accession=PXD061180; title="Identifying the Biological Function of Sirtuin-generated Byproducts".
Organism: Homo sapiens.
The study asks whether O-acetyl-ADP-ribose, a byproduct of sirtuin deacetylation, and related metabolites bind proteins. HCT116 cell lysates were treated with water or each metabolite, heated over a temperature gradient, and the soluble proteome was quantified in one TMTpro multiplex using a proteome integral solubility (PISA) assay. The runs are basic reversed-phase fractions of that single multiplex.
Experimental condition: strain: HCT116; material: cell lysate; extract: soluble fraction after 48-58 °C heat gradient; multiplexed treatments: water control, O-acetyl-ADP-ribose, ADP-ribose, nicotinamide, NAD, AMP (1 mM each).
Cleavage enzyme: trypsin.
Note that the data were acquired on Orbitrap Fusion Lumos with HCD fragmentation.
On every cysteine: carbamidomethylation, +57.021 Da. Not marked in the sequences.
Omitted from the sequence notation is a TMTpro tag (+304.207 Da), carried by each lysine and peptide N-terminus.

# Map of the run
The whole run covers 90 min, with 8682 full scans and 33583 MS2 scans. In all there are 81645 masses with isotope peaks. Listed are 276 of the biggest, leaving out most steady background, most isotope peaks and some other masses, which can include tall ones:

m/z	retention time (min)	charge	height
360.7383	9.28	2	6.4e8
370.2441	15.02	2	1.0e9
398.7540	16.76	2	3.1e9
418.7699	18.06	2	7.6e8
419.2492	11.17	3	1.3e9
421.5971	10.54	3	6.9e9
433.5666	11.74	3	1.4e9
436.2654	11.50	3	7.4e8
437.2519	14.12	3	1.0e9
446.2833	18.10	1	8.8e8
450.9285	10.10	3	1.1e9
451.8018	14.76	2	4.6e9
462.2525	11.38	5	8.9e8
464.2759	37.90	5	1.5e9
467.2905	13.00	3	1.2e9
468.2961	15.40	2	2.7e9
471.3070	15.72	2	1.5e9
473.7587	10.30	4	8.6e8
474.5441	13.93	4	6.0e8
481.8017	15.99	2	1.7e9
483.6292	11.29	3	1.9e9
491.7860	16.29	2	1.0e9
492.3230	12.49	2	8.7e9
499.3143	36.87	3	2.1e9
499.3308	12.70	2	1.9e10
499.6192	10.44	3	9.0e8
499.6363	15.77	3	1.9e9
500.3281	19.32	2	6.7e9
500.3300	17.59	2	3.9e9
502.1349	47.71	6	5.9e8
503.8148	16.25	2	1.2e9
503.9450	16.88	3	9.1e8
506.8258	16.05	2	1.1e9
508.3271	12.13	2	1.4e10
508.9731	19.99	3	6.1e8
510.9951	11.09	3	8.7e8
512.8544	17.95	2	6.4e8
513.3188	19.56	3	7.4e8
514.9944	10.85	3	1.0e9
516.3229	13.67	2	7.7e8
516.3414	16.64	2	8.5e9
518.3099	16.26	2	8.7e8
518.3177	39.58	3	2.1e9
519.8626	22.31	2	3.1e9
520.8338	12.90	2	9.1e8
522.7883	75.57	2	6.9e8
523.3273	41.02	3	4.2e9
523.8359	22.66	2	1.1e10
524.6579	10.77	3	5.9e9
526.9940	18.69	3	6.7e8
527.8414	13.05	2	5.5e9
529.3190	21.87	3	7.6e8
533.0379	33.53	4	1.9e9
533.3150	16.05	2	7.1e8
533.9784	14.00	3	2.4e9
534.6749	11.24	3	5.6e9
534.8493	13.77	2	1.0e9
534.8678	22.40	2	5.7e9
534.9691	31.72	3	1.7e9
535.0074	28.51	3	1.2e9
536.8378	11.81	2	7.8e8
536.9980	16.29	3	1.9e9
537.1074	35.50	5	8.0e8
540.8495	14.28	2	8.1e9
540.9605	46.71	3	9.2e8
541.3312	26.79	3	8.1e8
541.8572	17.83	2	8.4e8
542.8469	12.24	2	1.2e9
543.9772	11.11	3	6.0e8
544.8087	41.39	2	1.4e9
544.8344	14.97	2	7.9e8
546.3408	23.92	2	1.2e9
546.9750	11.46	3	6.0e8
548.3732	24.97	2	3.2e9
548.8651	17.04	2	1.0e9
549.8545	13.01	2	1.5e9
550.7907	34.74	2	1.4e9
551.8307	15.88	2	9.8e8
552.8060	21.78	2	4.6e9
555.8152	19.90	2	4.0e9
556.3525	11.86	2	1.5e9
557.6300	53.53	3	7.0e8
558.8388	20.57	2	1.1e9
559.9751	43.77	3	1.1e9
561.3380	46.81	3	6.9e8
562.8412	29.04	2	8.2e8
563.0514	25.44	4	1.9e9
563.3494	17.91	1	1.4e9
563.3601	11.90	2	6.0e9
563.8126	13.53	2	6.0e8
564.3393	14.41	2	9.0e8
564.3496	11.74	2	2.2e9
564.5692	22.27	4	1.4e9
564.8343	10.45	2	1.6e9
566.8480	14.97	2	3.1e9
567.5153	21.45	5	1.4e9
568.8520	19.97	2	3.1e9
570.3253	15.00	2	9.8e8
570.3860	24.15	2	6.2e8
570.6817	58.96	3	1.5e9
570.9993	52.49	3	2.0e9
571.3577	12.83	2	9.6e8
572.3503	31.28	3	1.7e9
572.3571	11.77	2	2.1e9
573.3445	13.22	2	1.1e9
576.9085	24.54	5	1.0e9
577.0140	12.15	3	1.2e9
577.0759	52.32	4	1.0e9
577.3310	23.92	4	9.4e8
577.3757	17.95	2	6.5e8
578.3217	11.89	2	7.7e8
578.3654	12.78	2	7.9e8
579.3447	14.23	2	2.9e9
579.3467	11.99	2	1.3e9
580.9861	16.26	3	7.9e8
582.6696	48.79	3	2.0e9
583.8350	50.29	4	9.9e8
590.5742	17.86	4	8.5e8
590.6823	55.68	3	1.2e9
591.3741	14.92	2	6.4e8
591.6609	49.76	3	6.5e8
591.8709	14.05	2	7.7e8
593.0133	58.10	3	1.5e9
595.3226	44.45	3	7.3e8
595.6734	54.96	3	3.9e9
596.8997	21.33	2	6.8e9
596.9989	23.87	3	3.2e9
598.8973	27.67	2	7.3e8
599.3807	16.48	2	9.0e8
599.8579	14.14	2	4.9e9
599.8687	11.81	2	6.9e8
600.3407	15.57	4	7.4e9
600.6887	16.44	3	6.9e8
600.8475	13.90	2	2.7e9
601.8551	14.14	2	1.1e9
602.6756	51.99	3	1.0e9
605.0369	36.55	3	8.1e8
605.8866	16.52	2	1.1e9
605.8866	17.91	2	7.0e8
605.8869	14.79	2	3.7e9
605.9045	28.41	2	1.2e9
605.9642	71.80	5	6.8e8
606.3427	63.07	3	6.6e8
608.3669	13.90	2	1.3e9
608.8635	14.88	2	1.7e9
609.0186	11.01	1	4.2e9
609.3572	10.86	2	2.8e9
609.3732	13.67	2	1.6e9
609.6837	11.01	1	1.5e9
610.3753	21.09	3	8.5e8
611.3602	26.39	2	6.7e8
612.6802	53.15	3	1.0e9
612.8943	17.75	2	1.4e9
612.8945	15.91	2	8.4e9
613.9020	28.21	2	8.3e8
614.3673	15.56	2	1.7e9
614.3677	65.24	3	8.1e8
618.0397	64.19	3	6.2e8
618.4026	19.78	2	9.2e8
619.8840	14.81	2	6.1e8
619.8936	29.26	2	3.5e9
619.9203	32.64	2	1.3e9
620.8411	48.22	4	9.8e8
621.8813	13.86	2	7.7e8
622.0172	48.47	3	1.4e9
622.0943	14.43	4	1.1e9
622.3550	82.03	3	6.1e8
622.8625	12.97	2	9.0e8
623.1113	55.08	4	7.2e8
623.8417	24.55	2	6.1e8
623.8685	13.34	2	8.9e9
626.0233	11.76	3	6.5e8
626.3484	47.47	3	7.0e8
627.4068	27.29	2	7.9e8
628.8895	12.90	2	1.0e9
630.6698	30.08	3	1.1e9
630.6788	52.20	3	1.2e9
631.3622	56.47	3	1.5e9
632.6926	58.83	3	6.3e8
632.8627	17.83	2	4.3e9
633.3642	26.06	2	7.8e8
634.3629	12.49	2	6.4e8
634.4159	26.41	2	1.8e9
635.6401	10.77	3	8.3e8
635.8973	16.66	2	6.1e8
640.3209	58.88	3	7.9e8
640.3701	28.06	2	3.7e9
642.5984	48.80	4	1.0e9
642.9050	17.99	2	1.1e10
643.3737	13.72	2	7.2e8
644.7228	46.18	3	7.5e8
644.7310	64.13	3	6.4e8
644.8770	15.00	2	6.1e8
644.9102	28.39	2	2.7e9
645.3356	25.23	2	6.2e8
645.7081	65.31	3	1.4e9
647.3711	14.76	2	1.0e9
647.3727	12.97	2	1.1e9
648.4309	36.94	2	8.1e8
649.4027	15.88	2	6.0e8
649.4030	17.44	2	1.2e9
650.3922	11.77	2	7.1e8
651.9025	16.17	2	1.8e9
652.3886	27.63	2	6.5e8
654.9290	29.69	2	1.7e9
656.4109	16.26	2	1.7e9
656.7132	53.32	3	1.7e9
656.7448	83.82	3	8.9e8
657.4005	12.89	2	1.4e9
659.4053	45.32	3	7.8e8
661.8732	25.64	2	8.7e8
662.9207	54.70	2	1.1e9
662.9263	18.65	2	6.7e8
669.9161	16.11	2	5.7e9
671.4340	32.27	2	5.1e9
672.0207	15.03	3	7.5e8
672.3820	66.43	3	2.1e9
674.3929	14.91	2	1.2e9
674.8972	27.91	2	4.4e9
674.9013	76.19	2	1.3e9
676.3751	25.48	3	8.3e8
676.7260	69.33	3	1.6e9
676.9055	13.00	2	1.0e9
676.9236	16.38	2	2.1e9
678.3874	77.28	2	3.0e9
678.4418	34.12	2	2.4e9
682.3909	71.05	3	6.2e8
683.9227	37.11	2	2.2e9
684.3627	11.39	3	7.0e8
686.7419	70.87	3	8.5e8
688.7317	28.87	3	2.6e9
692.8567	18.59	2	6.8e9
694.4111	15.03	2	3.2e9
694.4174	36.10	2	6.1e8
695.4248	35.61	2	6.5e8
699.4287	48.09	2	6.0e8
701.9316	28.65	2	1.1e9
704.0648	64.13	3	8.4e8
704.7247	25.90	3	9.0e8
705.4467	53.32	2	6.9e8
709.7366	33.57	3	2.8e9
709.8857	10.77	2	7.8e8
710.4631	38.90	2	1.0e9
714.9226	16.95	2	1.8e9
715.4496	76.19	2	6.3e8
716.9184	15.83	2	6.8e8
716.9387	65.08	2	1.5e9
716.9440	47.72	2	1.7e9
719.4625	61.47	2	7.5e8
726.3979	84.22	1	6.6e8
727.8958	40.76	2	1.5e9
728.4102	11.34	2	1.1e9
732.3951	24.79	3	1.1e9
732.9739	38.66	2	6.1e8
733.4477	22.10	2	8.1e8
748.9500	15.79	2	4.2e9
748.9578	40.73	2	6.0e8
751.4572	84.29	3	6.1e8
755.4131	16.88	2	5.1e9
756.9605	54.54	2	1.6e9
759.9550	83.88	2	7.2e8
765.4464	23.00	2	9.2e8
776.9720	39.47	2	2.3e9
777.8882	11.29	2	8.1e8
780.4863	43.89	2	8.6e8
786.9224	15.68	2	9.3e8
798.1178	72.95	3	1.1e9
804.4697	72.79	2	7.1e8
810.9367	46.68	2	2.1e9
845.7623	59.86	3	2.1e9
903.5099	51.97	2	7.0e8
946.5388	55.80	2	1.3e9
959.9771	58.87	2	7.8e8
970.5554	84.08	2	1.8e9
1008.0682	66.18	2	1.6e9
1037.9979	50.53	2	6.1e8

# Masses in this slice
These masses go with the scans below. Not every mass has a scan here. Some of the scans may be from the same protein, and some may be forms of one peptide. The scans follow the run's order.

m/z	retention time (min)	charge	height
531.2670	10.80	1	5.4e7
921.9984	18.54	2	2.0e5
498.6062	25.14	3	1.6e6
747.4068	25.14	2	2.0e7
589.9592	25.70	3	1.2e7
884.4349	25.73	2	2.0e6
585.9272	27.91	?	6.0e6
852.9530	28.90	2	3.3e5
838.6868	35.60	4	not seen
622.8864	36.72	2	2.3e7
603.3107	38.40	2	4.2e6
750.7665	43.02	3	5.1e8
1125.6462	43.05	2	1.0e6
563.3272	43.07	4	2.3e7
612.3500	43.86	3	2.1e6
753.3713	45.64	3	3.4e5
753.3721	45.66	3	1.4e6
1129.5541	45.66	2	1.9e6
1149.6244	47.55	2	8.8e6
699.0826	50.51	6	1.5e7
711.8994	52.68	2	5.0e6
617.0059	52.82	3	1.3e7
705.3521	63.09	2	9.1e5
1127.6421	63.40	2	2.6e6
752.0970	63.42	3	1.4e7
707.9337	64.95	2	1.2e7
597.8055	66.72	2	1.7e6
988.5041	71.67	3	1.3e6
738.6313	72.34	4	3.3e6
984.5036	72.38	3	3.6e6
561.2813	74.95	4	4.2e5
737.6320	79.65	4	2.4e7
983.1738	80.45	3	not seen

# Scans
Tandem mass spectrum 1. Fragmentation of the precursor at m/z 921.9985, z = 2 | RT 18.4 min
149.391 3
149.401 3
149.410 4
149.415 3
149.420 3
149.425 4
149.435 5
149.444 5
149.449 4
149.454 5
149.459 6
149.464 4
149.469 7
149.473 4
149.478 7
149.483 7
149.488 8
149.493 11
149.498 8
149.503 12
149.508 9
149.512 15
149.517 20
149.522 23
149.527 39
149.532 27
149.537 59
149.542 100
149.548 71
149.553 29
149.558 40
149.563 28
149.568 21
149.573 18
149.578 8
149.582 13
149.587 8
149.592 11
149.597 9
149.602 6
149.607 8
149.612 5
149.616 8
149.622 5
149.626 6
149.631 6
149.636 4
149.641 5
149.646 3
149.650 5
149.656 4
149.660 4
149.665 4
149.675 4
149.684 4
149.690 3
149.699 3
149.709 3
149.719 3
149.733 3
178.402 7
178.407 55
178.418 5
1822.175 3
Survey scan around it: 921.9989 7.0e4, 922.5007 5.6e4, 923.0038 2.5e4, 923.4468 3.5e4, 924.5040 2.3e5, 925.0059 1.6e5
Possible peptides:
1. VSPDGSLCASGGK (low)
Ion assignments: no assignments

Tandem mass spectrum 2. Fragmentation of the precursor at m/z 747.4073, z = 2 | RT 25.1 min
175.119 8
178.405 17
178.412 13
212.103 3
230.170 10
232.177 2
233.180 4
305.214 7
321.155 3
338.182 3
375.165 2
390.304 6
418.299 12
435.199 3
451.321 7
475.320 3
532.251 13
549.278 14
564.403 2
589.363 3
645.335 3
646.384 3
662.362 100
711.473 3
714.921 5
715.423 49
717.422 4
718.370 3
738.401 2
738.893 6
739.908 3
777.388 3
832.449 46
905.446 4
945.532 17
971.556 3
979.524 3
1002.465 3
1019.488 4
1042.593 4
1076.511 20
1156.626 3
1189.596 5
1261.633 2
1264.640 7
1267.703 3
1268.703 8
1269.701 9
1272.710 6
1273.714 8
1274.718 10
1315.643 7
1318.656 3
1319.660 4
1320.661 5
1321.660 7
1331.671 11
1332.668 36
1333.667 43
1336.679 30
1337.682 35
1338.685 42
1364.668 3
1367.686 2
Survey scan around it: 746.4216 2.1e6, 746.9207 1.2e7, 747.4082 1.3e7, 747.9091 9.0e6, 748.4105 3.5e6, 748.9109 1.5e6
Possible peptides:
1. LGNGADLPNYR (high)
Ion assignments:
  175.12 y1
  212.10 PN internal
  305.21 tag ion
  321.16 y2-NH3
  338.18 y2
  375.17 PNY internal
  390.30 a1
  418.30 b1
  435.20 y3-NH3
  475.32 b2
  532.25 y4-NH3
  549.28 y4
  589.36 b3
  645.34 y5-NH3
  646.38 b4
  662.36 y5
  717.42 b5
  738.40 prec-H2O^2+
  738.89 prec-NH3^2+
  777.39 y6
  832.45 b6
  905.45 y8
  945.53 b7
  1002.47 y9-NH3
  1019.49 y9
  1042.59 b8
  1076.51 y10
  1156.63 b9

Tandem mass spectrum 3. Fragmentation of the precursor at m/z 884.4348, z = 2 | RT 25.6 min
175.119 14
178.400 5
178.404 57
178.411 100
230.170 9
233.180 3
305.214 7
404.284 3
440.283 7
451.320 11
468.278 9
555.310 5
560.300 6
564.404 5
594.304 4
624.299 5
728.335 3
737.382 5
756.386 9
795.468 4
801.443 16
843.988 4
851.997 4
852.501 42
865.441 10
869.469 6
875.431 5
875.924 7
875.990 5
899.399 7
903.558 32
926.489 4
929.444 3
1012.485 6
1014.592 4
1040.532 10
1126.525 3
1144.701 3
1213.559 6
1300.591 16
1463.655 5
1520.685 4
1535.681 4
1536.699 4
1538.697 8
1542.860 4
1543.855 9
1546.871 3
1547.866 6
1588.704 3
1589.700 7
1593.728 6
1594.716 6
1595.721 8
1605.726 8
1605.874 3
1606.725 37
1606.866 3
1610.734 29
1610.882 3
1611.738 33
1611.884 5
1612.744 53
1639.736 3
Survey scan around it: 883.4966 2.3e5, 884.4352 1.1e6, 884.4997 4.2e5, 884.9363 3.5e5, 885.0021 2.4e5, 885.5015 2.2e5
Possible peptides:
1. YSSNLGNFNYER (high)
Ion assignments:
  175.12 y1
  305.21 tag ion
  440.28 a1
  468.28 b1
  555.31 b2
  728.34 y5
  756.39 b4
  869.47 b5
  875.43 prec-H2O^2+
  875.92 prec-NH3^2+
  899.40 y7
  926.49 b6
  1012.49 y8
  1040.53 b7
  1126.53 y9
  1213.56 y10
  1300.59 y11

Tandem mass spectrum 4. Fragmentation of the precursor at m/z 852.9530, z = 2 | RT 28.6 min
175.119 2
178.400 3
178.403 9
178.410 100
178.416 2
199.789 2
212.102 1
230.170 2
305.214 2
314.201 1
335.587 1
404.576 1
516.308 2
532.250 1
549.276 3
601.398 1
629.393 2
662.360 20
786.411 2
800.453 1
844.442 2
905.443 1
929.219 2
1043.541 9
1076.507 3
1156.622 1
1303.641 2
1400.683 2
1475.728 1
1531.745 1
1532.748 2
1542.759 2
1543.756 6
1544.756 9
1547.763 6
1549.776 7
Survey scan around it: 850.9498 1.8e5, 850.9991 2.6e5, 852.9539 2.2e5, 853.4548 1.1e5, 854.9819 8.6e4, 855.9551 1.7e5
Compared with scan 2, this peptide measures about 211.09 Da heavier. The peaks in common include scan 2's y1, y4, y5, y8 and y10. Moved by the same mass: that scan's b1 to 629.39 (b3 here), b3 to 800.45 (b5 here), b6 to 1043.54 (b8 here), b7 to 1156.62 (b9 here).
Possible peptides:
1. PNLGNGADLPNYR (high)
Ion assignments:
  175.12 y1
  305.21 tag ion
  516.31 b2
  532.25 y4-NH3
  549.28 y4
  601.40 a3
  629.39 b3
  662.36 y5
  800.45 b5
  844.44 prec-NH3^2+
  905.44 y8
  1043.54 b8
  1076.51 y10
  1156.62 b9
  1303.64 y12

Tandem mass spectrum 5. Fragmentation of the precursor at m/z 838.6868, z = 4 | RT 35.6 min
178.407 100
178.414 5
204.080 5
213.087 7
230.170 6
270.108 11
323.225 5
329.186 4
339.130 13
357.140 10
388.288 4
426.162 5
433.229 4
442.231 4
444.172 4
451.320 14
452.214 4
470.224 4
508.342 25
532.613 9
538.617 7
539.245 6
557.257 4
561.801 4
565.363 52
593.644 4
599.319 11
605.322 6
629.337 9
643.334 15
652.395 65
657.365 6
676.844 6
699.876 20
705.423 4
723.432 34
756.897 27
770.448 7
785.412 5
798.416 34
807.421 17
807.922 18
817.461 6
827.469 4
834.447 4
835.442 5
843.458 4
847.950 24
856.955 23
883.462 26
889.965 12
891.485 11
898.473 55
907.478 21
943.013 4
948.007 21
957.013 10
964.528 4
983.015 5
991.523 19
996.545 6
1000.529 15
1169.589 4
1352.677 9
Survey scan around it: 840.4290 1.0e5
Possible peptides:
1. TNHIGHTGYLNTVTVSPDGSLCASGGK (high)
Ion assignments:
  213.09 PD internal
  270.11 PDG internal
  329.19 b3^2+
  357.14 SPDG internal
  433.23 y6-H2O^2+
  442.23 y6^2+
  451.32 y1
  470.22 PDGSL internal
  508.34 y2
  538.62 b12^3+
  561.80 b8^2+
  565.36 y3
  605.32 b14^3+
  643.33 b9^2+
  652.40 y4
  657.37 b3
  676.84 y11^2+
  699.88 b10^2+
  705.42 y5-H2O
  723.43 y5
  756.90 b11^2+
  770.45 b4
  798.42 b12-H2O^2+
  807.42 b12^2+
  807.92 b12^2+ isotope
  827.47 b5
  847.95 b13-H2O^2+
  856.96 b13^2+
  883.46 y6
  898.47 b14-H2O^2+
  907.48 b14^2+
  948.01 b15-H2O^2+
  957.01 b15^2+
  964.53 b6
  991.52 b16-H2O^2+
  996.55 y7
  1000.53 b16^2+
  1169.59 b20-H2O^2+
  1352.68 y11

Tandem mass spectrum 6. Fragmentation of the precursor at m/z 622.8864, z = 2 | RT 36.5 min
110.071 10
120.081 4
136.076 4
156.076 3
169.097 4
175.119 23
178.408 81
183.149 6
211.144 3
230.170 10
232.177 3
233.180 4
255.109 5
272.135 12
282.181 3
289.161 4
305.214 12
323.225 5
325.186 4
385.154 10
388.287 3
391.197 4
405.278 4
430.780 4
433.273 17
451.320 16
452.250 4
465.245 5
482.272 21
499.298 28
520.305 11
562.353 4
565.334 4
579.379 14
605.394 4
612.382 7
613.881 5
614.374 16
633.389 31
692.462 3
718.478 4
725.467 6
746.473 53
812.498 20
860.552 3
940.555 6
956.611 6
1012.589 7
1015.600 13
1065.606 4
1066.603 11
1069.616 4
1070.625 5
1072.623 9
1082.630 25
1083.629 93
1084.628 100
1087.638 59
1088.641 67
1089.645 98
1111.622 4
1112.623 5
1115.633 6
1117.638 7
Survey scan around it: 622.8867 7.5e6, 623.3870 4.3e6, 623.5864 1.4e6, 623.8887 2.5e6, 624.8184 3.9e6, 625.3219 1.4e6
Possible peptides:
1. QSLLPINR (high)
Ion assignments:
  175.12 y1
  272.14 y2-NH3
  289.16 y2
  305.21 tag ion
  325.19 PIN internal
  405.28 a1
  433.27 b1
  482.27 y4-NH3
  499.30 y4
  520.31 b2
  605.39 a3
  612.38 y5
  613.88 prec-H2O^2+
  614.37 prec-NH3^2+
  633.39 b3
  718.48 a4
  725.47 y6
  746.47 b4
  812.50 y7
  956.61 b6

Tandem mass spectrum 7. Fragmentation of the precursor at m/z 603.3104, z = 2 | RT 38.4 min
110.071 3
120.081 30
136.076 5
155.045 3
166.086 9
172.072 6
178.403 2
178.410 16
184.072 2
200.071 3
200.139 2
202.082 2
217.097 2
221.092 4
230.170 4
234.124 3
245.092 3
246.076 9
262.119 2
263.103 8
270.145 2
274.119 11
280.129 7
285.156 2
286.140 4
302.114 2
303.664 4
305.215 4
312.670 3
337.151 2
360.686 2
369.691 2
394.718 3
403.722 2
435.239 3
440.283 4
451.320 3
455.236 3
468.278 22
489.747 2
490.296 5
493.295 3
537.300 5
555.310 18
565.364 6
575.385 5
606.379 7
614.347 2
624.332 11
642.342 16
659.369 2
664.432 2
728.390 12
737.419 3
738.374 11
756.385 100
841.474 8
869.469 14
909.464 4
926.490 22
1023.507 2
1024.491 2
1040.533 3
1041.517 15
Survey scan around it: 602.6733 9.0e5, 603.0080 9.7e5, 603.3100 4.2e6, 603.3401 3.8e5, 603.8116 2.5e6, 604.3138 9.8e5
Relative to scan 3, this peptide measures about 562.25 Da lighter. Shared peaks include that scan's b1, b2, b4, b5, b6 and b7. Shifted by that mass: scan 3's y5 to 166.09 (y1 here), y7 to 337.15 (y3 here).
Possible peptides:
1. YSSNLGNF (high)
Ion assignments:
  120.08 immonium F
  136.08 immonium Y
  166.09 y1
  172.07 GN internal
  184.07 SN-H2O internal
  202.08 SN internal
  262.12 y2-H2O
  263.10 y2-NH3
  280.13 y2
  285.16 NLG internal
  305.22 tag ion
  337.15 y3
  440.28 a1
  468.28 b1
  537.30 b2-H2O
  555.31 b2
  614.35 a3
  624.33 b3-H2O
  642.34 b3
  728.39 a4
  738.37 b4-H2O
  756.39 b4
  841.47 a5
  869.47 b5
  909.46 b6-NH3
  926.49 b6
  1023.51 b7-NH3
  1040.53 b7

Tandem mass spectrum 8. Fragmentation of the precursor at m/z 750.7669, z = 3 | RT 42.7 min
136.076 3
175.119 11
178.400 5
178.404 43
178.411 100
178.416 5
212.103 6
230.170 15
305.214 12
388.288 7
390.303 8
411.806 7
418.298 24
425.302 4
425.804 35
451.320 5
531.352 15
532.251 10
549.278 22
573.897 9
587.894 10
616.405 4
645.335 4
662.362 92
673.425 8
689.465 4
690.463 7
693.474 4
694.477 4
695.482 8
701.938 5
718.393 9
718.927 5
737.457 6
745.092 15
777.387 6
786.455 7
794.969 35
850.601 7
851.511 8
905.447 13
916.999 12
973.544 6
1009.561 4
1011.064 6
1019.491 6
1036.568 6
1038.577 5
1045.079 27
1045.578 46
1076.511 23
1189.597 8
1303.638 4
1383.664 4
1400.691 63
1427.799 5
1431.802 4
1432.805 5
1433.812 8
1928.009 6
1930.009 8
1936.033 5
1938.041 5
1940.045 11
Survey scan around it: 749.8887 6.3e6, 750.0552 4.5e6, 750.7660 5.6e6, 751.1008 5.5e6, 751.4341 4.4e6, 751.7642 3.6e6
Relative to scan 4, the neutral mass is about 545.39 Da heavier. Shared peaks include that scan's y1, y4, y5, y8, y10 and y12.
Possible peptides:
1. LKPNLGNGADLPNYR (high)
Ion assignments:
  136.08 immonium Y
  175.12 y1
  212.10 PN internal
  305.21 tag ion
  390.30 a1
  418.30 b1
  425.80 b2^2+
  531.35 b4^2+
  532.25 y4-NH3
  549.28 y4
  587.89 b5^2+
  616.41 b6^2+
  645.34 y5-NH3
  662.36 y5
  673.43 b7^2+
  701.94 b8^2+
  737.46 b9^2+
  745.09 prec-NH3^3+
  777.39 y6
  786.46 b10-NH3^2+
  794.97 b10^2+
  850.60 b2
  851.51 b11^2+
  905.45 y8
  917.00 y14^2+
  1019.49 y9
  1076.51 y10
  1189.60 y11
  1303.64 y12
  1383.66 y13-NH3
  1400.69 y13

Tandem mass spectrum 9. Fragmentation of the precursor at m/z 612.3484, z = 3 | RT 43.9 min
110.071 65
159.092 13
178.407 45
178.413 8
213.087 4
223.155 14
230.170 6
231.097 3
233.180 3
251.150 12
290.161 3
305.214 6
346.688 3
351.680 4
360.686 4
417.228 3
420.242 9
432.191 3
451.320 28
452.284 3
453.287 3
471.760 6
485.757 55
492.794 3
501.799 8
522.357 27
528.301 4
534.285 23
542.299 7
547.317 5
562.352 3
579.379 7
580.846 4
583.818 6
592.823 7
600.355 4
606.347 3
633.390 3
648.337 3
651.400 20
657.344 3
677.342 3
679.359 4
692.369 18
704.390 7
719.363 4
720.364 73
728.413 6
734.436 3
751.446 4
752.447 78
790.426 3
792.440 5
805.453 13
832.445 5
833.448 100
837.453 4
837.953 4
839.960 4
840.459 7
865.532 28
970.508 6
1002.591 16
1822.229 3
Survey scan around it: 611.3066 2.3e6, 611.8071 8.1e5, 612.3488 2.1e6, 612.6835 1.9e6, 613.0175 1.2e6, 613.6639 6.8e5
Possible peptides:
1. DNWIHITEAK (high)
Ion assignments:
  110.07 immonium H
  159.09 immonium W
  213.09 TE-H2O internal
  223.16 IH-CO internal
  231.10 TE internal
  251.15 IH internal
  305.21 tag ion
  420.24 b1
  451.32 y1
  485.76 b5^2+
  492.79 y6-H2O^2+
  501.80 y6^2+
  522.36 y2
  534.29 b2
  542.30 b6^2+
  583.82 b7-H2O^2+
  592.82 b7^2+
  606.35 prec-H2O^3+
  633.39 y3-H2O
  648.34 b8-H2O^2+
  651.40 y3
  657.34 b8^2+
  692.37 a3
  720.36 b3
  734.44 y4-H2O
  752.45 y4
  805.45 a4
  833.45 b4
  865.53 y5
  970.51 b5
  1002.59 y6

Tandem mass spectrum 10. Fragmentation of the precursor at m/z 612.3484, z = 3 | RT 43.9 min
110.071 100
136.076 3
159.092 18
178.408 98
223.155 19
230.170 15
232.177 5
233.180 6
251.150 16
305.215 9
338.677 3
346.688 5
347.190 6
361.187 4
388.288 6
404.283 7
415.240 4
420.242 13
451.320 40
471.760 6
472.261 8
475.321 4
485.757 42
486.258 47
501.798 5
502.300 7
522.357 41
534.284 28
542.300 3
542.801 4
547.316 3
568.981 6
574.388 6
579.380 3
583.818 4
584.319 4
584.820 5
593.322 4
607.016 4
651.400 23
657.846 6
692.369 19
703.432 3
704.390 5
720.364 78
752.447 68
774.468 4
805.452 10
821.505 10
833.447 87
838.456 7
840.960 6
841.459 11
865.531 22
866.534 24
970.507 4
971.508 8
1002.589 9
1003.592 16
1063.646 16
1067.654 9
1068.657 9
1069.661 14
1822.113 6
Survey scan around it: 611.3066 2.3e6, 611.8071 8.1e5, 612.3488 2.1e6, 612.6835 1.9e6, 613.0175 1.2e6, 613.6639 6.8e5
Same precursor as scan 9 and at about the same time. Shared peaks include scan 9's b6^2+, y1, y2, y3, y4, y5, y6 and y6^2+.
Possible peptides:
1. DNWIHITEAK (high)
Ion assignments:
  110.07 immonium H
  159.09 immonium W
  223.16 IH-CO internal
  251.15 IH internal
  305.22 tag ion
  420.24 b1
  451.32 y1
  485.76 b5^2+
  486.26 b5^2+ isotope
  501.80 y6^2+
  522.36 y2
  534.28 b2
  542.30 b6^2+
  583.82 b7-H2O^2+
  584.32 b7-H2O^2+ isotope
  584.82 b7-H2O^2+ 2nd isotope
  651.40 y3
  692.37 a3
  720.36 b3
  752.45 y4
  805.45 a4
  833.45 b4
  865.53 y5
  866.53 y5 isotope
  970.51 b5
  1002.59 y6

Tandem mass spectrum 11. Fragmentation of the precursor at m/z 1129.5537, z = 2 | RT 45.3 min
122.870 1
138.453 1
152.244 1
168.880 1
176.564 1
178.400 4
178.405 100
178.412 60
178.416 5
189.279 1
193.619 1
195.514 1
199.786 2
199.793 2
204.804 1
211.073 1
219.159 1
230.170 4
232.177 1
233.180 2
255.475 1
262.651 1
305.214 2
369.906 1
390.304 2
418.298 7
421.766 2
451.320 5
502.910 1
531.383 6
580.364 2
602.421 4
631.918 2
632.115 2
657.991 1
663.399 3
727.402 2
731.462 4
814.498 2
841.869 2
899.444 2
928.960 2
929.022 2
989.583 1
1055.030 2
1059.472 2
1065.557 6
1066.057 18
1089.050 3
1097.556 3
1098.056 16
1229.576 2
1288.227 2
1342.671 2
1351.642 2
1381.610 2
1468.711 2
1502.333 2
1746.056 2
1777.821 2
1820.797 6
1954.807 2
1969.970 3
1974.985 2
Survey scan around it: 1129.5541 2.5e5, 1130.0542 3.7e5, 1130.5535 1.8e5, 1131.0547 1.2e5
Possible peptides:
1. LLAEM(+15.99)SSFCGDM(+15.99)EK (fairly high)
Ion assignments:
  305.21 tag ion
  390.30 a1
  418.30 b1
  451.32 y1
  531.38 b2
  580.36 y2
  602.42 b3
  663.40 y3-CH4SO
  727.40 y3
  731.46 b4
  814.50 b5-CH4SO
  899.44 y5
  1059.47 y6
  1097.56 prec-CH4SO^2+
  1229.58 y8-CH4SO

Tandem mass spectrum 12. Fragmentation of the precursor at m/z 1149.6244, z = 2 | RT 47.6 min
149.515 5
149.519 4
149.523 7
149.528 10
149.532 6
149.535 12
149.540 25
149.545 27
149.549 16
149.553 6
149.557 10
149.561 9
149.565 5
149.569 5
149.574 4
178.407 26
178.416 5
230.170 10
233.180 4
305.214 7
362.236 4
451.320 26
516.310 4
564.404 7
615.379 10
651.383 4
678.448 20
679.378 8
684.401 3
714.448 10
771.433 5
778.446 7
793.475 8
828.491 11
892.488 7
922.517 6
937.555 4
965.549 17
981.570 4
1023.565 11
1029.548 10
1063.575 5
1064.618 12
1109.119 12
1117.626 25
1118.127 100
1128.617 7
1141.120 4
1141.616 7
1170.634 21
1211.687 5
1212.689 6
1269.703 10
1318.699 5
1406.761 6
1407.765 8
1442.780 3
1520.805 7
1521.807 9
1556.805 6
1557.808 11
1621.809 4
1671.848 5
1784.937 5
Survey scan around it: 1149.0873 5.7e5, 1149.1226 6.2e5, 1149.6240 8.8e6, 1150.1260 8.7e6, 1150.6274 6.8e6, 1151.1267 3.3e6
Possible peptides:
1. GM(+15.99)GLVNHVFTEDNLK (high)
Ion assignments:
  305.21 tag ion
  362.24 b1
  451.32 y1
  564.40 y2
  615.38 b4-CH4SO
  651.38 a4
  678.45 y3
  679.38 b4
  714.45 b5-CH4SO
  778.45 b5
  793.48 y4
  828.49 b6-CH4SO
  892.49 b6
  922.52 y5
  965.55 b7-CH4SO
  1023.57 y6
  1029.55 b7
  1064.62 b8-CH4SO
  1117.63 prec-CH4SO^2+
  1128.62 b8
  1141.12 prec-NH3^2+
  1141.62 prec-NH3^2+ isotope
  1170.63 y7
  1211.69 b9-CH4SO
  1212.69 b9-CH4SO isotope
  1269.70 y8
  1406.76 y9
  1407.77 y9 isotope
  1520.81 y10
  1521.81 y10 isotope
  1556.81 b12-CH4SO
  1557.81 b12-CH4SO isotope

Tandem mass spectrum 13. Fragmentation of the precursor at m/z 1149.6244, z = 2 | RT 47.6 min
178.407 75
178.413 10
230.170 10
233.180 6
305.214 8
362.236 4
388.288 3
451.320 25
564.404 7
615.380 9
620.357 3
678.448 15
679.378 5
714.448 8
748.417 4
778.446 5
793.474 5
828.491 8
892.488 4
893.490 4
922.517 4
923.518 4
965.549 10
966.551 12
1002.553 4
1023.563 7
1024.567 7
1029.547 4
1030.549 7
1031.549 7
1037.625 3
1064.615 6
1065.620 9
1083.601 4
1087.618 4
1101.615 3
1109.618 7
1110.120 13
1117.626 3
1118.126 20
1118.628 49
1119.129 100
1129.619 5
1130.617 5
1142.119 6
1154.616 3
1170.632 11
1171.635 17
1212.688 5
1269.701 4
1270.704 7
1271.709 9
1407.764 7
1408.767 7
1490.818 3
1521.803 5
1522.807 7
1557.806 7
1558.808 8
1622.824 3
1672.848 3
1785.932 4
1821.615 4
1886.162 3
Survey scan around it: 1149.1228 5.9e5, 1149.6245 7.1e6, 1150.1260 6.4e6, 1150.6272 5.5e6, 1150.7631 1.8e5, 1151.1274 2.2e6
Same precursor as scan 12 and at about the same time. Recurring here: that scan's y1, y2, y3, y4, y5, y6, y7 and y8.
Possible peptides:
1. GM(+15.99)GLVNHVFTEDNLK (high)
Ion assignments:
  305.21 tag ion
  362.24 b1
  451.32 y1
  564.40 y2
  615.38 b4-CH4SO
  678.45 y3
  679.38 b4
  714.45 b5-CH4SO
  778.45 b5
  793.47 y4
  828.49 b6-CH4SO
  892.49 b6
  922.52 y5
  923.52 y5 isotope
  965.55 b7-CH4SO
  1023.56 y6
  1024.57 y6 isotope
  1029.55 b7
  1064.62 b8-CH4SO
  1117.63 prec-CH4SO^2+
  1170.63 y7
  1269.70 y8

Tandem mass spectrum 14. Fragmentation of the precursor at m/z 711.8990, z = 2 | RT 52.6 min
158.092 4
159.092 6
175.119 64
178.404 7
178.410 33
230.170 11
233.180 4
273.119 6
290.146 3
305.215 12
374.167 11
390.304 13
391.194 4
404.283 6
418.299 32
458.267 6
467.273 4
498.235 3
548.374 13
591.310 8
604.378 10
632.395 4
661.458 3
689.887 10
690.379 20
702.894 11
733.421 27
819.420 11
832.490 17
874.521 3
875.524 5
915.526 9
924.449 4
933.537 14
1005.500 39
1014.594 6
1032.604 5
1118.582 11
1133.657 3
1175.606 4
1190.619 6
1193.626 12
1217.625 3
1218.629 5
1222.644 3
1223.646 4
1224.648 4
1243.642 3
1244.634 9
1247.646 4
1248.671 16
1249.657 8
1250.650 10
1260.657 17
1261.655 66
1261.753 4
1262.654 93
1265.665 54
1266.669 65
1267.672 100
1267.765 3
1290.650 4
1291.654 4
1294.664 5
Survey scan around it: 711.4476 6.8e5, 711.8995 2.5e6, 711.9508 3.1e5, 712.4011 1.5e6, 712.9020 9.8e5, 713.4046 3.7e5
Possible peptides:
1. LWEVTVTDR (high)
Ion assignments:
  158.09 y1-NH3
  159.09 immonium W
  175.12 y1
  273.12 y2-NH3
  290.15 y2
  305.22 tag ion
  374.17 y3-NH3
  390.30 a1
  391.19 y3
  418.30 b1
  591.31 y5
  604.38 b2
  690.38 y6
  702.89 prec-H2O^2+
  733.42 b3
  819.42 y7
  832.49 b4
  915.53 b5-H2O
  933.54 b5
  1005.50 y8
  1014.59 b6-H2O
  1032.60 b6
  1133.66 b7
  1248.67 b8

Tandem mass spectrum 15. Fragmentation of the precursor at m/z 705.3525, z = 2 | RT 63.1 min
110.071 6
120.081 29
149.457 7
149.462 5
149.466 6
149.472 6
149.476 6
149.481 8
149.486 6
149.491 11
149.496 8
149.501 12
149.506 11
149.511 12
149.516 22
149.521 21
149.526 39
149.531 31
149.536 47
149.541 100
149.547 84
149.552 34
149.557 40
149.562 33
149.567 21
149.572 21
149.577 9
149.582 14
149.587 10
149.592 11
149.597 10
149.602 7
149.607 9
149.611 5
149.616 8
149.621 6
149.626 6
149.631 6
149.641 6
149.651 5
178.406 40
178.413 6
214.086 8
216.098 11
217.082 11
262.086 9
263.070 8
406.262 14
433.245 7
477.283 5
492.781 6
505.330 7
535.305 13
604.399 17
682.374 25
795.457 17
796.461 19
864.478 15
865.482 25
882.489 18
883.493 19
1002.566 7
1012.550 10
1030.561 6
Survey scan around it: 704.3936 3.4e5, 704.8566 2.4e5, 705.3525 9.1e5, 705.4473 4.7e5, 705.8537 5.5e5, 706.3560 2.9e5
Possible peptides:
1. TEFLSFM(+15.99)NT (low)
Ion assignments:
  120.08 immonium F
  216.10 y2-H2O
  217.08 y2-NH3
  406.26 b1
  535.31 b2
  682.37 b3
  795.46 b4
  864.48 b5-H2O
  882.49 b5
  883.49 b5 isotope

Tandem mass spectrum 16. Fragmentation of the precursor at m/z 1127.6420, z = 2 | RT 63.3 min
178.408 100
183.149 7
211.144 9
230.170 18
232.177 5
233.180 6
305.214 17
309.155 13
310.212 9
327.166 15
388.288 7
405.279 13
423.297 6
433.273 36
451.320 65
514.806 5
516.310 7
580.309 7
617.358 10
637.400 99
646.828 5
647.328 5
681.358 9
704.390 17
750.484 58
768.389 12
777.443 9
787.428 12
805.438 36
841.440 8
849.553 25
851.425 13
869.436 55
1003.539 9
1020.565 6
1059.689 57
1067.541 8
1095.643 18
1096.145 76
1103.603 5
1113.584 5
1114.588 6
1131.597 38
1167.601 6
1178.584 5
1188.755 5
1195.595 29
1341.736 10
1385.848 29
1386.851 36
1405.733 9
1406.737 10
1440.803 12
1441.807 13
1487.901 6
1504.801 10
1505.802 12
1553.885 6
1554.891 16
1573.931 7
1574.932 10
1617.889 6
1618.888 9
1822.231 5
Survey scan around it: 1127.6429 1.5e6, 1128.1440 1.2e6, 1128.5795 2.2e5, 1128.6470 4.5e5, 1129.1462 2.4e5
Possible peptides:
1. QM(+15.99)TSTPTQPIVIWK (high)
Ion assignments:
  183.15 PI-CO internal
  211.14 PI internal
  305.21 tag ion
  309.16 PTQ-H2O internal
  310.21 PIV internal
  327.17 PTQ internal
  405.28 a1
  423.30 PIVI internal
  433.27 b1
  451.32 y1
  516.31 b2-CH4SO
  580.31 b2
  617.36 b3-CH4SO
  637.40 y2
  681.36 b3
  704.39 b4-CH4SO
  750.48 y3
  768.39 b4
  805.44 b5-CH4SO
  841.44 a5
  849.55 y4
  851.43 b5-H2O
  869.44 b5
  1003.54 b7-CH4SO
  1059.69 y6
  1067.54 b7
  1095.64 prec-CH4SO^2+
  1131.60 b8-CH4SO
  1167.60 a8
  1195.60 b8
  1341.74 b10-CH4SO
  1385.85 y9
  1386.85 y9 isotope
  1405.73 b10
  1406.74 b10 isotope
  1440.80 b11-CH4SO
  1441.81 b11-CH4SO isotope
  1504.80 b11
  1505.80 b11 isotope
  1553.89 b12-CH4SO
  1573.93 y11
  1574.93 y11 isotope
  1617.89 b12
  1618.89 b12 isotope

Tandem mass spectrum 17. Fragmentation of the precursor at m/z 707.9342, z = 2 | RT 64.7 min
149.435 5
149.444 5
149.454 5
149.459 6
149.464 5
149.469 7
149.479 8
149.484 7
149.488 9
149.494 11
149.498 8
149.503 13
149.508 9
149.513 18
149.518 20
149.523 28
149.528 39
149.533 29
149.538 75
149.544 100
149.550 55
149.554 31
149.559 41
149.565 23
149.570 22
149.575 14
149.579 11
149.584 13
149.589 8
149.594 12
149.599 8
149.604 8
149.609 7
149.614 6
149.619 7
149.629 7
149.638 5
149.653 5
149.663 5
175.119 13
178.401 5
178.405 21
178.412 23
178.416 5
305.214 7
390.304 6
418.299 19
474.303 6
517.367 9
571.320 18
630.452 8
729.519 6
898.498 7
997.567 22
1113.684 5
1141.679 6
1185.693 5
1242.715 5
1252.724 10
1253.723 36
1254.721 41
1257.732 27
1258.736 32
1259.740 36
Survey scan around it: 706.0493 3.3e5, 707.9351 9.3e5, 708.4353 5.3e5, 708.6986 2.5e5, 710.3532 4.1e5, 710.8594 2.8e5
Possible peptides:
1. IVLVDD(-18.01)SIVR (very low)
Ion assignments:
  175.12 y1
  305.21 tag ion
  390.30 a1
  418.30 b1
  474.30 y4
  517.37 b2
  571.32 y5
  630.45 b3
  729.52 b4
  898.50 y8
  997.57 y9
  1113.68 a8
  1141.68 b8

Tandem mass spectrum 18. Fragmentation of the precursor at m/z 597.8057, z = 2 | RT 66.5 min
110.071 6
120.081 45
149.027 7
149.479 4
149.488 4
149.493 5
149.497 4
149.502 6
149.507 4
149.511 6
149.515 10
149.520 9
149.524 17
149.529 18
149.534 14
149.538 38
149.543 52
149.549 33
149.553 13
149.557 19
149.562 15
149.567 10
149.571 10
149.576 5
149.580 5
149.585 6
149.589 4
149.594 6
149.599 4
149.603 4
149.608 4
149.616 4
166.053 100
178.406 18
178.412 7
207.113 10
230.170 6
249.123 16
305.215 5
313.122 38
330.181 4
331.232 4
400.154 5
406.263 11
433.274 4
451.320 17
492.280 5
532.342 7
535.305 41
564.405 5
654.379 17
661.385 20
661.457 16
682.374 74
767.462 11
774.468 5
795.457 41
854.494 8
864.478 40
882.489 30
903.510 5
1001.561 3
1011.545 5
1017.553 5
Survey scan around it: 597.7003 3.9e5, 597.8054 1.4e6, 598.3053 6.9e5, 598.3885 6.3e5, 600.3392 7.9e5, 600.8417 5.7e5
Possible peptides:
1. TEFLSFM(+15.99) (high)
Ion assignments:
  120.08 immonium F
  166.05 y1
  249.12 y2-CH4SO
  305.22 tag ion
  313.12 y2
  400.15 y3
  406.26 b1
  535.31 b2
  654.38 a3
  682.37 b3
  767.46 a4
  795.46 b4
  854.49 a5
  864.48 b5-H2O
  882.49 b5
  1011.55 b6-H2O

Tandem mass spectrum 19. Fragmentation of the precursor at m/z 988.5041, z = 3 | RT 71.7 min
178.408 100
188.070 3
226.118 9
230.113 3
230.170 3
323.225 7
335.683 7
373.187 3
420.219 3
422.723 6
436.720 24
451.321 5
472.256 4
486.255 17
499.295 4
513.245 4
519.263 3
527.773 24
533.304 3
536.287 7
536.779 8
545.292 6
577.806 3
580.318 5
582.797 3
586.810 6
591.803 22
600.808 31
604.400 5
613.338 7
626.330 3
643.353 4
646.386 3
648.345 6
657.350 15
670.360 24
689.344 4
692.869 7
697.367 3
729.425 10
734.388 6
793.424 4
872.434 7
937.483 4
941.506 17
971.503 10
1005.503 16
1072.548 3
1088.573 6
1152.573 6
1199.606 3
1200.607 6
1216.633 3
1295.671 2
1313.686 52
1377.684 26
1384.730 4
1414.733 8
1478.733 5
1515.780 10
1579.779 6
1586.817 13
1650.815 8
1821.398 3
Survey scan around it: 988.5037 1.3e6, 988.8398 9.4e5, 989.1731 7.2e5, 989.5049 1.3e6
Possible peptides:
1. GHNGW(+15.99)VTQIATTPQFPDM(+15.99)ILSASR (fairly high)
Ion assignments:
  226.12 PQ internal
  230.11 TQ internal
  335.68 b4^2+
  373.19 PQF internal
  420.22 y4
  436.72 b5^2+
  486.26 b6^2+
  499.30 b2
  527.77 b7-H2O^2+
  533.30 y5
  536.78 b7^2+
  591.80 b8-H2O^2+
  600.81 b8^2+
  613.34 b3
  646.39 y6
  648.35 b9-H2O^2+
  657.35 b9^2+
  670.36 b4
  689.34 y12^2+
  692.87 b10^2+
  729.43 y7-CH4SO
  734.39 b11-H2O^2+
  793.42 y7
  872.43 b5
  937.48 y17-H2O^2+
  941.51 y9-CH4SO
  971.50 b6
  1005.50 y9
  1072.55 b7
  1088.57 y10-CH4SO
  1152.57 y10
  1200.61 b8
  1216.63 y11-CH4SO
  1295.67 b9-H2O
  1313.69 b9
  1377.68 y12
  1384.73 b10
  1414.73 y13-CH4SO
  1478.73 y13
  1515.78 y14-CH4SO
  1579.78 y14
  1586.82 b12
  1650.82 y15

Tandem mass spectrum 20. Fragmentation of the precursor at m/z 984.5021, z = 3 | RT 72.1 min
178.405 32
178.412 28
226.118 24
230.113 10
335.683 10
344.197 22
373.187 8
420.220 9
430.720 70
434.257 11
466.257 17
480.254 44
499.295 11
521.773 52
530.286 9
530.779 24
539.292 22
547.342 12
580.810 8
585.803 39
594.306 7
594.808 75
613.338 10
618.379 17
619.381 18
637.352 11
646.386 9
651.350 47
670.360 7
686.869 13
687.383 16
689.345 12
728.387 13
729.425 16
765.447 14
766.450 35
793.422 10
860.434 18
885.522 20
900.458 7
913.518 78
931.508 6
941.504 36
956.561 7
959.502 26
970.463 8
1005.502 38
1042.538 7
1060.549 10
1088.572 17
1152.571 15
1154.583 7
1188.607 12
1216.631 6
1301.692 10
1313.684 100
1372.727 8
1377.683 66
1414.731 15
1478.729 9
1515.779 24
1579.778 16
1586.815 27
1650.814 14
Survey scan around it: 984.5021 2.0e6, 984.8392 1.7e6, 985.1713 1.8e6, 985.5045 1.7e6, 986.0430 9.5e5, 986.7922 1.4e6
Relative to scan 19, this peptide measures about 12.01 Da lighter. Recurring here: that scan's y7, y9, y10, y12, y12^2+, y13, y14 and y15. Moved by the same mass, divided by the ion's charge: scan 19's b5 to 860.43, b5^2+ to 430.72, b6 to 959.50, b6^2+ to 480.25, b7 to 1060.55.
Possible peptides:
1. GHNGW(+3.99)VTQIATTPQFPDM(+15.99)ILSASR (fairly high)
Ion assignments:
  226.12 PQ internal
  230.11 TQ internal
  335.68 b4^2+
  373.19 PQF internal
  420.22 y4
  430.72 b5^2+
  480.25 b6^2+
  499.30 b2
  521.77 b7-H2O^2+
  530.78 b7^2+
  585.80 b8-H2O^2+
  594.81 b8^2+
  613.34 b3
  646.39 y6
  651.35 b9^2+
  670.36 b4
  686.87 b10^2+
  689.35 y12^2+
  728.39 b11-H2O^2+
  729.43 y7-CH4SO
  793.42 y7
  860.43 b5
  931.51 a6
  941.50 y9-CH4SO
  959.50 b6
  1005.50 y9
  1042.54 b7-H2O
  1060.55 b7
  1088.57 y10-CH4SO
  1152.57 y10
  1188.61 b8
  1216.63 y11-CH4SO
  1301.69 b9
  1313.68 y12-CH4SO
  1372.73 b10
  1377.68 y12
  1414.73 y13-CH4SO
  1478.73 y13
  1515.78 y14-CH4SO
  1579.78 y14
  1586.82 y15-CH4SO
  1650.81 y15

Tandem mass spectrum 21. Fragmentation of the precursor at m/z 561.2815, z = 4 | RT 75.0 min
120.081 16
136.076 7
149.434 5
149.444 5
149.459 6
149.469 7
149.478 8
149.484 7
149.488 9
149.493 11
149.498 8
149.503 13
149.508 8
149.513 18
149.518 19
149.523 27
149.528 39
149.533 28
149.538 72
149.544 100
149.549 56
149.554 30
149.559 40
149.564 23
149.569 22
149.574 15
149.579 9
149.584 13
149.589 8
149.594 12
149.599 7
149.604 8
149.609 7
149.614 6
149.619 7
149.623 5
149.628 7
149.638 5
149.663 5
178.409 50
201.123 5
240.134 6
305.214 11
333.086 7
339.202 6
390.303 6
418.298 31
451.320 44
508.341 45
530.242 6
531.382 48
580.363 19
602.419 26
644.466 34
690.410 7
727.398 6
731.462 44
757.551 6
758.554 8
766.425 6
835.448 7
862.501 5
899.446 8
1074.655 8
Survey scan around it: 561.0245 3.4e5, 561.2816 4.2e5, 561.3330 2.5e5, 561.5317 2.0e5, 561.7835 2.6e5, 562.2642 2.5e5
Against scan 11, the neutral mass is about 16.00 Da lighter. Shared peaks include that scan's b1, b2, b3, b4, y1, y2, y3 and y5.
Possible peptides:
1. LLAEMSSFCGDM(+15.99)EK (high)
Ion assignments:
  120.08 immonium F
  305.21 tag ion
  333.09 CGD internal
  390.30 a1
  418.30 b1
  451.32 y1
  530.24 y6^2+
  531.38 b2
  580.36 y2
  602.42 b3
  727.40 y3
  731.46 b4
  835.45 y5-CH4SO
  862.50 b5
  899.45 y5

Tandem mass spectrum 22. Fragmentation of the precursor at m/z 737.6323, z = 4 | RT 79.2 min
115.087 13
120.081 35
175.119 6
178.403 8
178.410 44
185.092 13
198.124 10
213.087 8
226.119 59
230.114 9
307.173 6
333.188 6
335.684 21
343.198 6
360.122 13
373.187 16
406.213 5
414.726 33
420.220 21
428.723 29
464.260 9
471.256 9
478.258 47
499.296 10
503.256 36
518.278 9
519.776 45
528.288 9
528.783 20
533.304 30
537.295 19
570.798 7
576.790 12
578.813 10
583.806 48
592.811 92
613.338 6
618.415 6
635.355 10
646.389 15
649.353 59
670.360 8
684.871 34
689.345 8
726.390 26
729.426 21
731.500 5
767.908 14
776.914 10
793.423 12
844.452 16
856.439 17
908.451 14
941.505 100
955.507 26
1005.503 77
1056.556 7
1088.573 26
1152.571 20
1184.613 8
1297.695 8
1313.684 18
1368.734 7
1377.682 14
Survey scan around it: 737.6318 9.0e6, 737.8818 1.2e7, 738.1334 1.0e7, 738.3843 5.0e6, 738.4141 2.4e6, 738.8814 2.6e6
Relative to scan 19, this peptide measures about 15.99 Da lighter. Shared peaks include scan 19's y4, y5, y6, y7, y9, y10, y12 and y12^2+. Moved by the same mass, divided by the ion's charge: scan 19's b5 to 856.44, b5^2+ to 428.72, b6 to 955.51, b6^2+ to 478.26, b7 to 1056.56.
Possible peptides:
1. GHNGWVTQIATTPQFPDM(+15.99)ILSASR (high)
Ion assignments:
  120.08 immonium F
  175.12 y1
  185.09 PD-CO internal
  198.12 PQ-CO internal
  213.09 PD internal
  226.12 PQ internal
  230.11 TQ internal
  307.17 b3^2+
  333.19 y3
  335.68 b4^2+
  343.20 TQI internal
  360.12 PDM(+15.99) internal
  373.19 PQF internal
  420.22 y4
  428.72 b5^2+
  471.26 y9-CH4SO^2+
  478.26 b6^2+
  499.30 b2
  503.26 y9^2+
  519.78 b7-H2O^2+
  528.78 b7^2+
  533.30 y5
  576.79 y10^2+
  583.81 b8-H2O^2+
  592.81 b8^2+
  613.34 b3
  646.39 y6
  649.35 b9^2+
  670.36 b4
  684.87 b10^2+
  689.35 y12^2+
  726.39 b11-H2O^2+
  729.43 y7-CH4SO
  776.91 b12-H2O^2+
  793.42 y7
  844.45 y8-CH4SO
  856.44 b5
  908.45 y8
  941.51 y9-CH4SO
  955.51 b6
  1005.50 y9
  1056.56 b7
  1088.57 y10-CH4SO
  1152.57 y10
  1184.61 b8
  1297.70 b9
  1313.68 y12-CH4SO
  1368.73 b10
  1377.68 y12

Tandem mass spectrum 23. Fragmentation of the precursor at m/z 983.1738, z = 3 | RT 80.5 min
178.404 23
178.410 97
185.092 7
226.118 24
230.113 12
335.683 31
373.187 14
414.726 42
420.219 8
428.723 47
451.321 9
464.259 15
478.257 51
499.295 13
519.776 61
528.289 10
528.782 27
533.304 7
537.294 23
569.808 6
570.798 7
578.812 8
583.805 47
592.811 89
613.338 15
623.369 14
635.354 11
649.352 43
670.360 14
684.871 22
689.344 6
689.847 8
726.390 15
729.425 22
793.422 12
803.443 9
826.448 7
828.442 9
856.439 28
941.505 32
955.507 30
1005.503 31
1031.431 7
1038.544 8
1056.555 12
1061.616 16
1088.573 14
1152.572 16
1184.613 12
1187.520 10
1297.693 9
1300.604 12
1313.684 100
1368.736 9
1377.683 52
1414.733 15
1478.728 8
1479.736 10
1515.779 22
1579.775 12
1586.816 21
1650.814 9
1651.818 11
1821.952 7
Same neutral mass as scan 22, in a different charge state. Recurring here: scan 22's b10^2+, y4, y5, y7, y9, y10, y12 and y12^2+.
Possible peptides:
1. GHNGWVTQIATTPQFPDM(+15.99)ILSASR (high)
Ion assignments:
  226.12 PQ internal
  230.11 TQ internal
  335.68 b4^2+
  373.19 PQF internal
  420.22 y4
  428.72 b5^2+
  478.26 b6^2+
  499.30 b2
  519.78 b7-H2O^2+
  528.78 b7^2+
  533.30 y5
  583.81 b8-H2O^2+
  592.81 b8^2+
  613.34 b3
  649.35 b9^2+
  670.36 b4
  684.87 b10^2+
  689.34 y12^2+
  689.85 y12^2+ isotope
  726.39 b11-H2O^2+
  729.43 y7-CH4SO
  793.42 y7
  828.44 a5
  856.44 b5
  941.51 y9-CH4SO
  955.51 b6
  1005.50 y9
  1038.54 b7-H2O
  1056.56 b7
  1088.57 y10-CH4SO
  1152.57 y10
  1184.61 b8
  1297.69 b9
  1313.68 y12-CH4SO
  1368.74 b10
  1377.68 y12
  1414.73 y13-CH4SO
  1478.73 y13
  1479.74 y13 isotope
  1515.78 y14-CH4SO
  1579.78 y14
  1586.82 y15-CH4SO
  1650.81 y15
  1651.82 y15 isotope

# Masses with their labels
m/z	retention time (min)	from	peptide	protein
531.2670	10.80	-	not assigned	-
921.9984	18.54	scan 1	VSPDGSLCASGGK (uncertain)	RACK1, if the peptide is right
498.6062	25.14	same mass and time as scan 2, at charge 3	LGNGADLPNYR	NUDC
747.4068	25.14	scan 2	LGNGADLPNYR	NUDC
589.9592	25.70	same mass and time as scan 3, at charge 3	YSSNLGNFNYER	a variant or close relative of API5
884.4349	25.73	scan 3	YSSNLGNFNYER	a variant or close relative of API5
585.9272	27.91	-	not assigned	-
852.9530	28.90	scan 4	PNLGNGADLPNYR	NUDC
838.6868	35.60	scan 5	TNHIGHTGYLNTVTVSPDGSLCASGGK	RACK1
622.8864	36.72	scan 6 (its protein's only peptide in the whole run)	QSLLPINR	TJAP1 (rests on one peptide)
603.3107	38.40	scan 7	YSSNLGNF	API5
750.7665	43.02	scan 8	LKPNLGNGADLPNYR	NUDC
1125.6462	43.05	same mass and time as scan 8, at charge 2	LKPNLGNGADLPNYR	NUDC
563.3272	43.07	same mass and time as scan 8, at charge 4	LKPNLGNGADLPNYR	NUDC
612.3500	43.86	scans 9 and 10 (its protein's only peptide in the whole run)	DNWIHITEAK	VAV2 (rests on one peptide)
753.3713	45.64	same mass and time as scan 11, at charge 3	LLAEM(+15.99)SSFCGDM(+15.99)EK	API5
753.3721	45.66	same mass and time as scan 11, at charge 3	LLAEM(+15.99)SSFCGDM(+15.99)EK	API5
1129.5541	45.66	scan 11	LLAEM(+15.99)SSFCGDM(+15.99)EK	API5
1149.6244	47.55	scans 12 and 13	GM(+15.99)GLVNHVFTEDNLK	PPAT
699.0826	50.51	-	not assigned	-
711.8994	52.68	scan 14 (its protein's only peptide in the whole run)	LWEVTVTDR	NKIRAS1 (rests on one peptide)
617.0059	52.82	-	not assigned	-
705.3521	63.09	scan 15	TEFLSFM(+15.99)NT (uncertain)	S100A11, if the peptide is right
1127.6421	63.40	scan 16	QM(+15.99)TSTPTQPIVIWK	LSR
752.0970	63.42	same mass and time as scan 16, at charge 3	QM(+15.99)TSTPTQPIVIWK	LSR
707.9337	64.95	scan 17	IVLVDD(-18.01)SIVR (only a guess)	PPAT, if the peptide is right
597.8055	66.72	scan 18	TEFLSFM(+15.99)	S100A11
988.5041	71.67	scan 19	GHNGW(+15.99)VTQIATTPQFPDM(+15.99)ILSASR	RACK1
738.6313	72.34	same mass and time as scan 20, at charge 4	GHNGW(+3.99)VTQIATTPQFPDM(+15.99)ILSASR	RACK1
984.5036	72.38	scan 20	GHNGW(+3.99)VTQIATTPQFPDM(+15.99)ILSASR	RACK1
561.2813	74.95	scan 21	LLAEMSSFCGDM(+15.99)EK	API5
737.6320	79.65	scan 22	GHNGWVTQIATTPQFPDM(+15.99)ILSASR	RACK1
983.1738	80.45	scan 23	GHNGWVTQIATTPQFPDM(+15.99)ILSASR	RACK1

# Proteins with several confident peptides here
- Scans 2, 4 and 8: 3 peptides of Nuclear migration protein nudC (NUDC, Q9Y266). These scans cover residues 159-173 of its 331 residues.
- Scans 3, 7, 11 and 21: 3 peptides of Apoptosis inhibitor 5 (API5, Q9BZZ5) or of its close relatives.
- Scans 5, 19, 20, 22 and 23: 2 peptides of Small ribosomal subunit protein RACK1 (RACK1, P63244). These scans cover residues 13-36 and 186-212 of its 317 residues. Scan 1 may belong here too.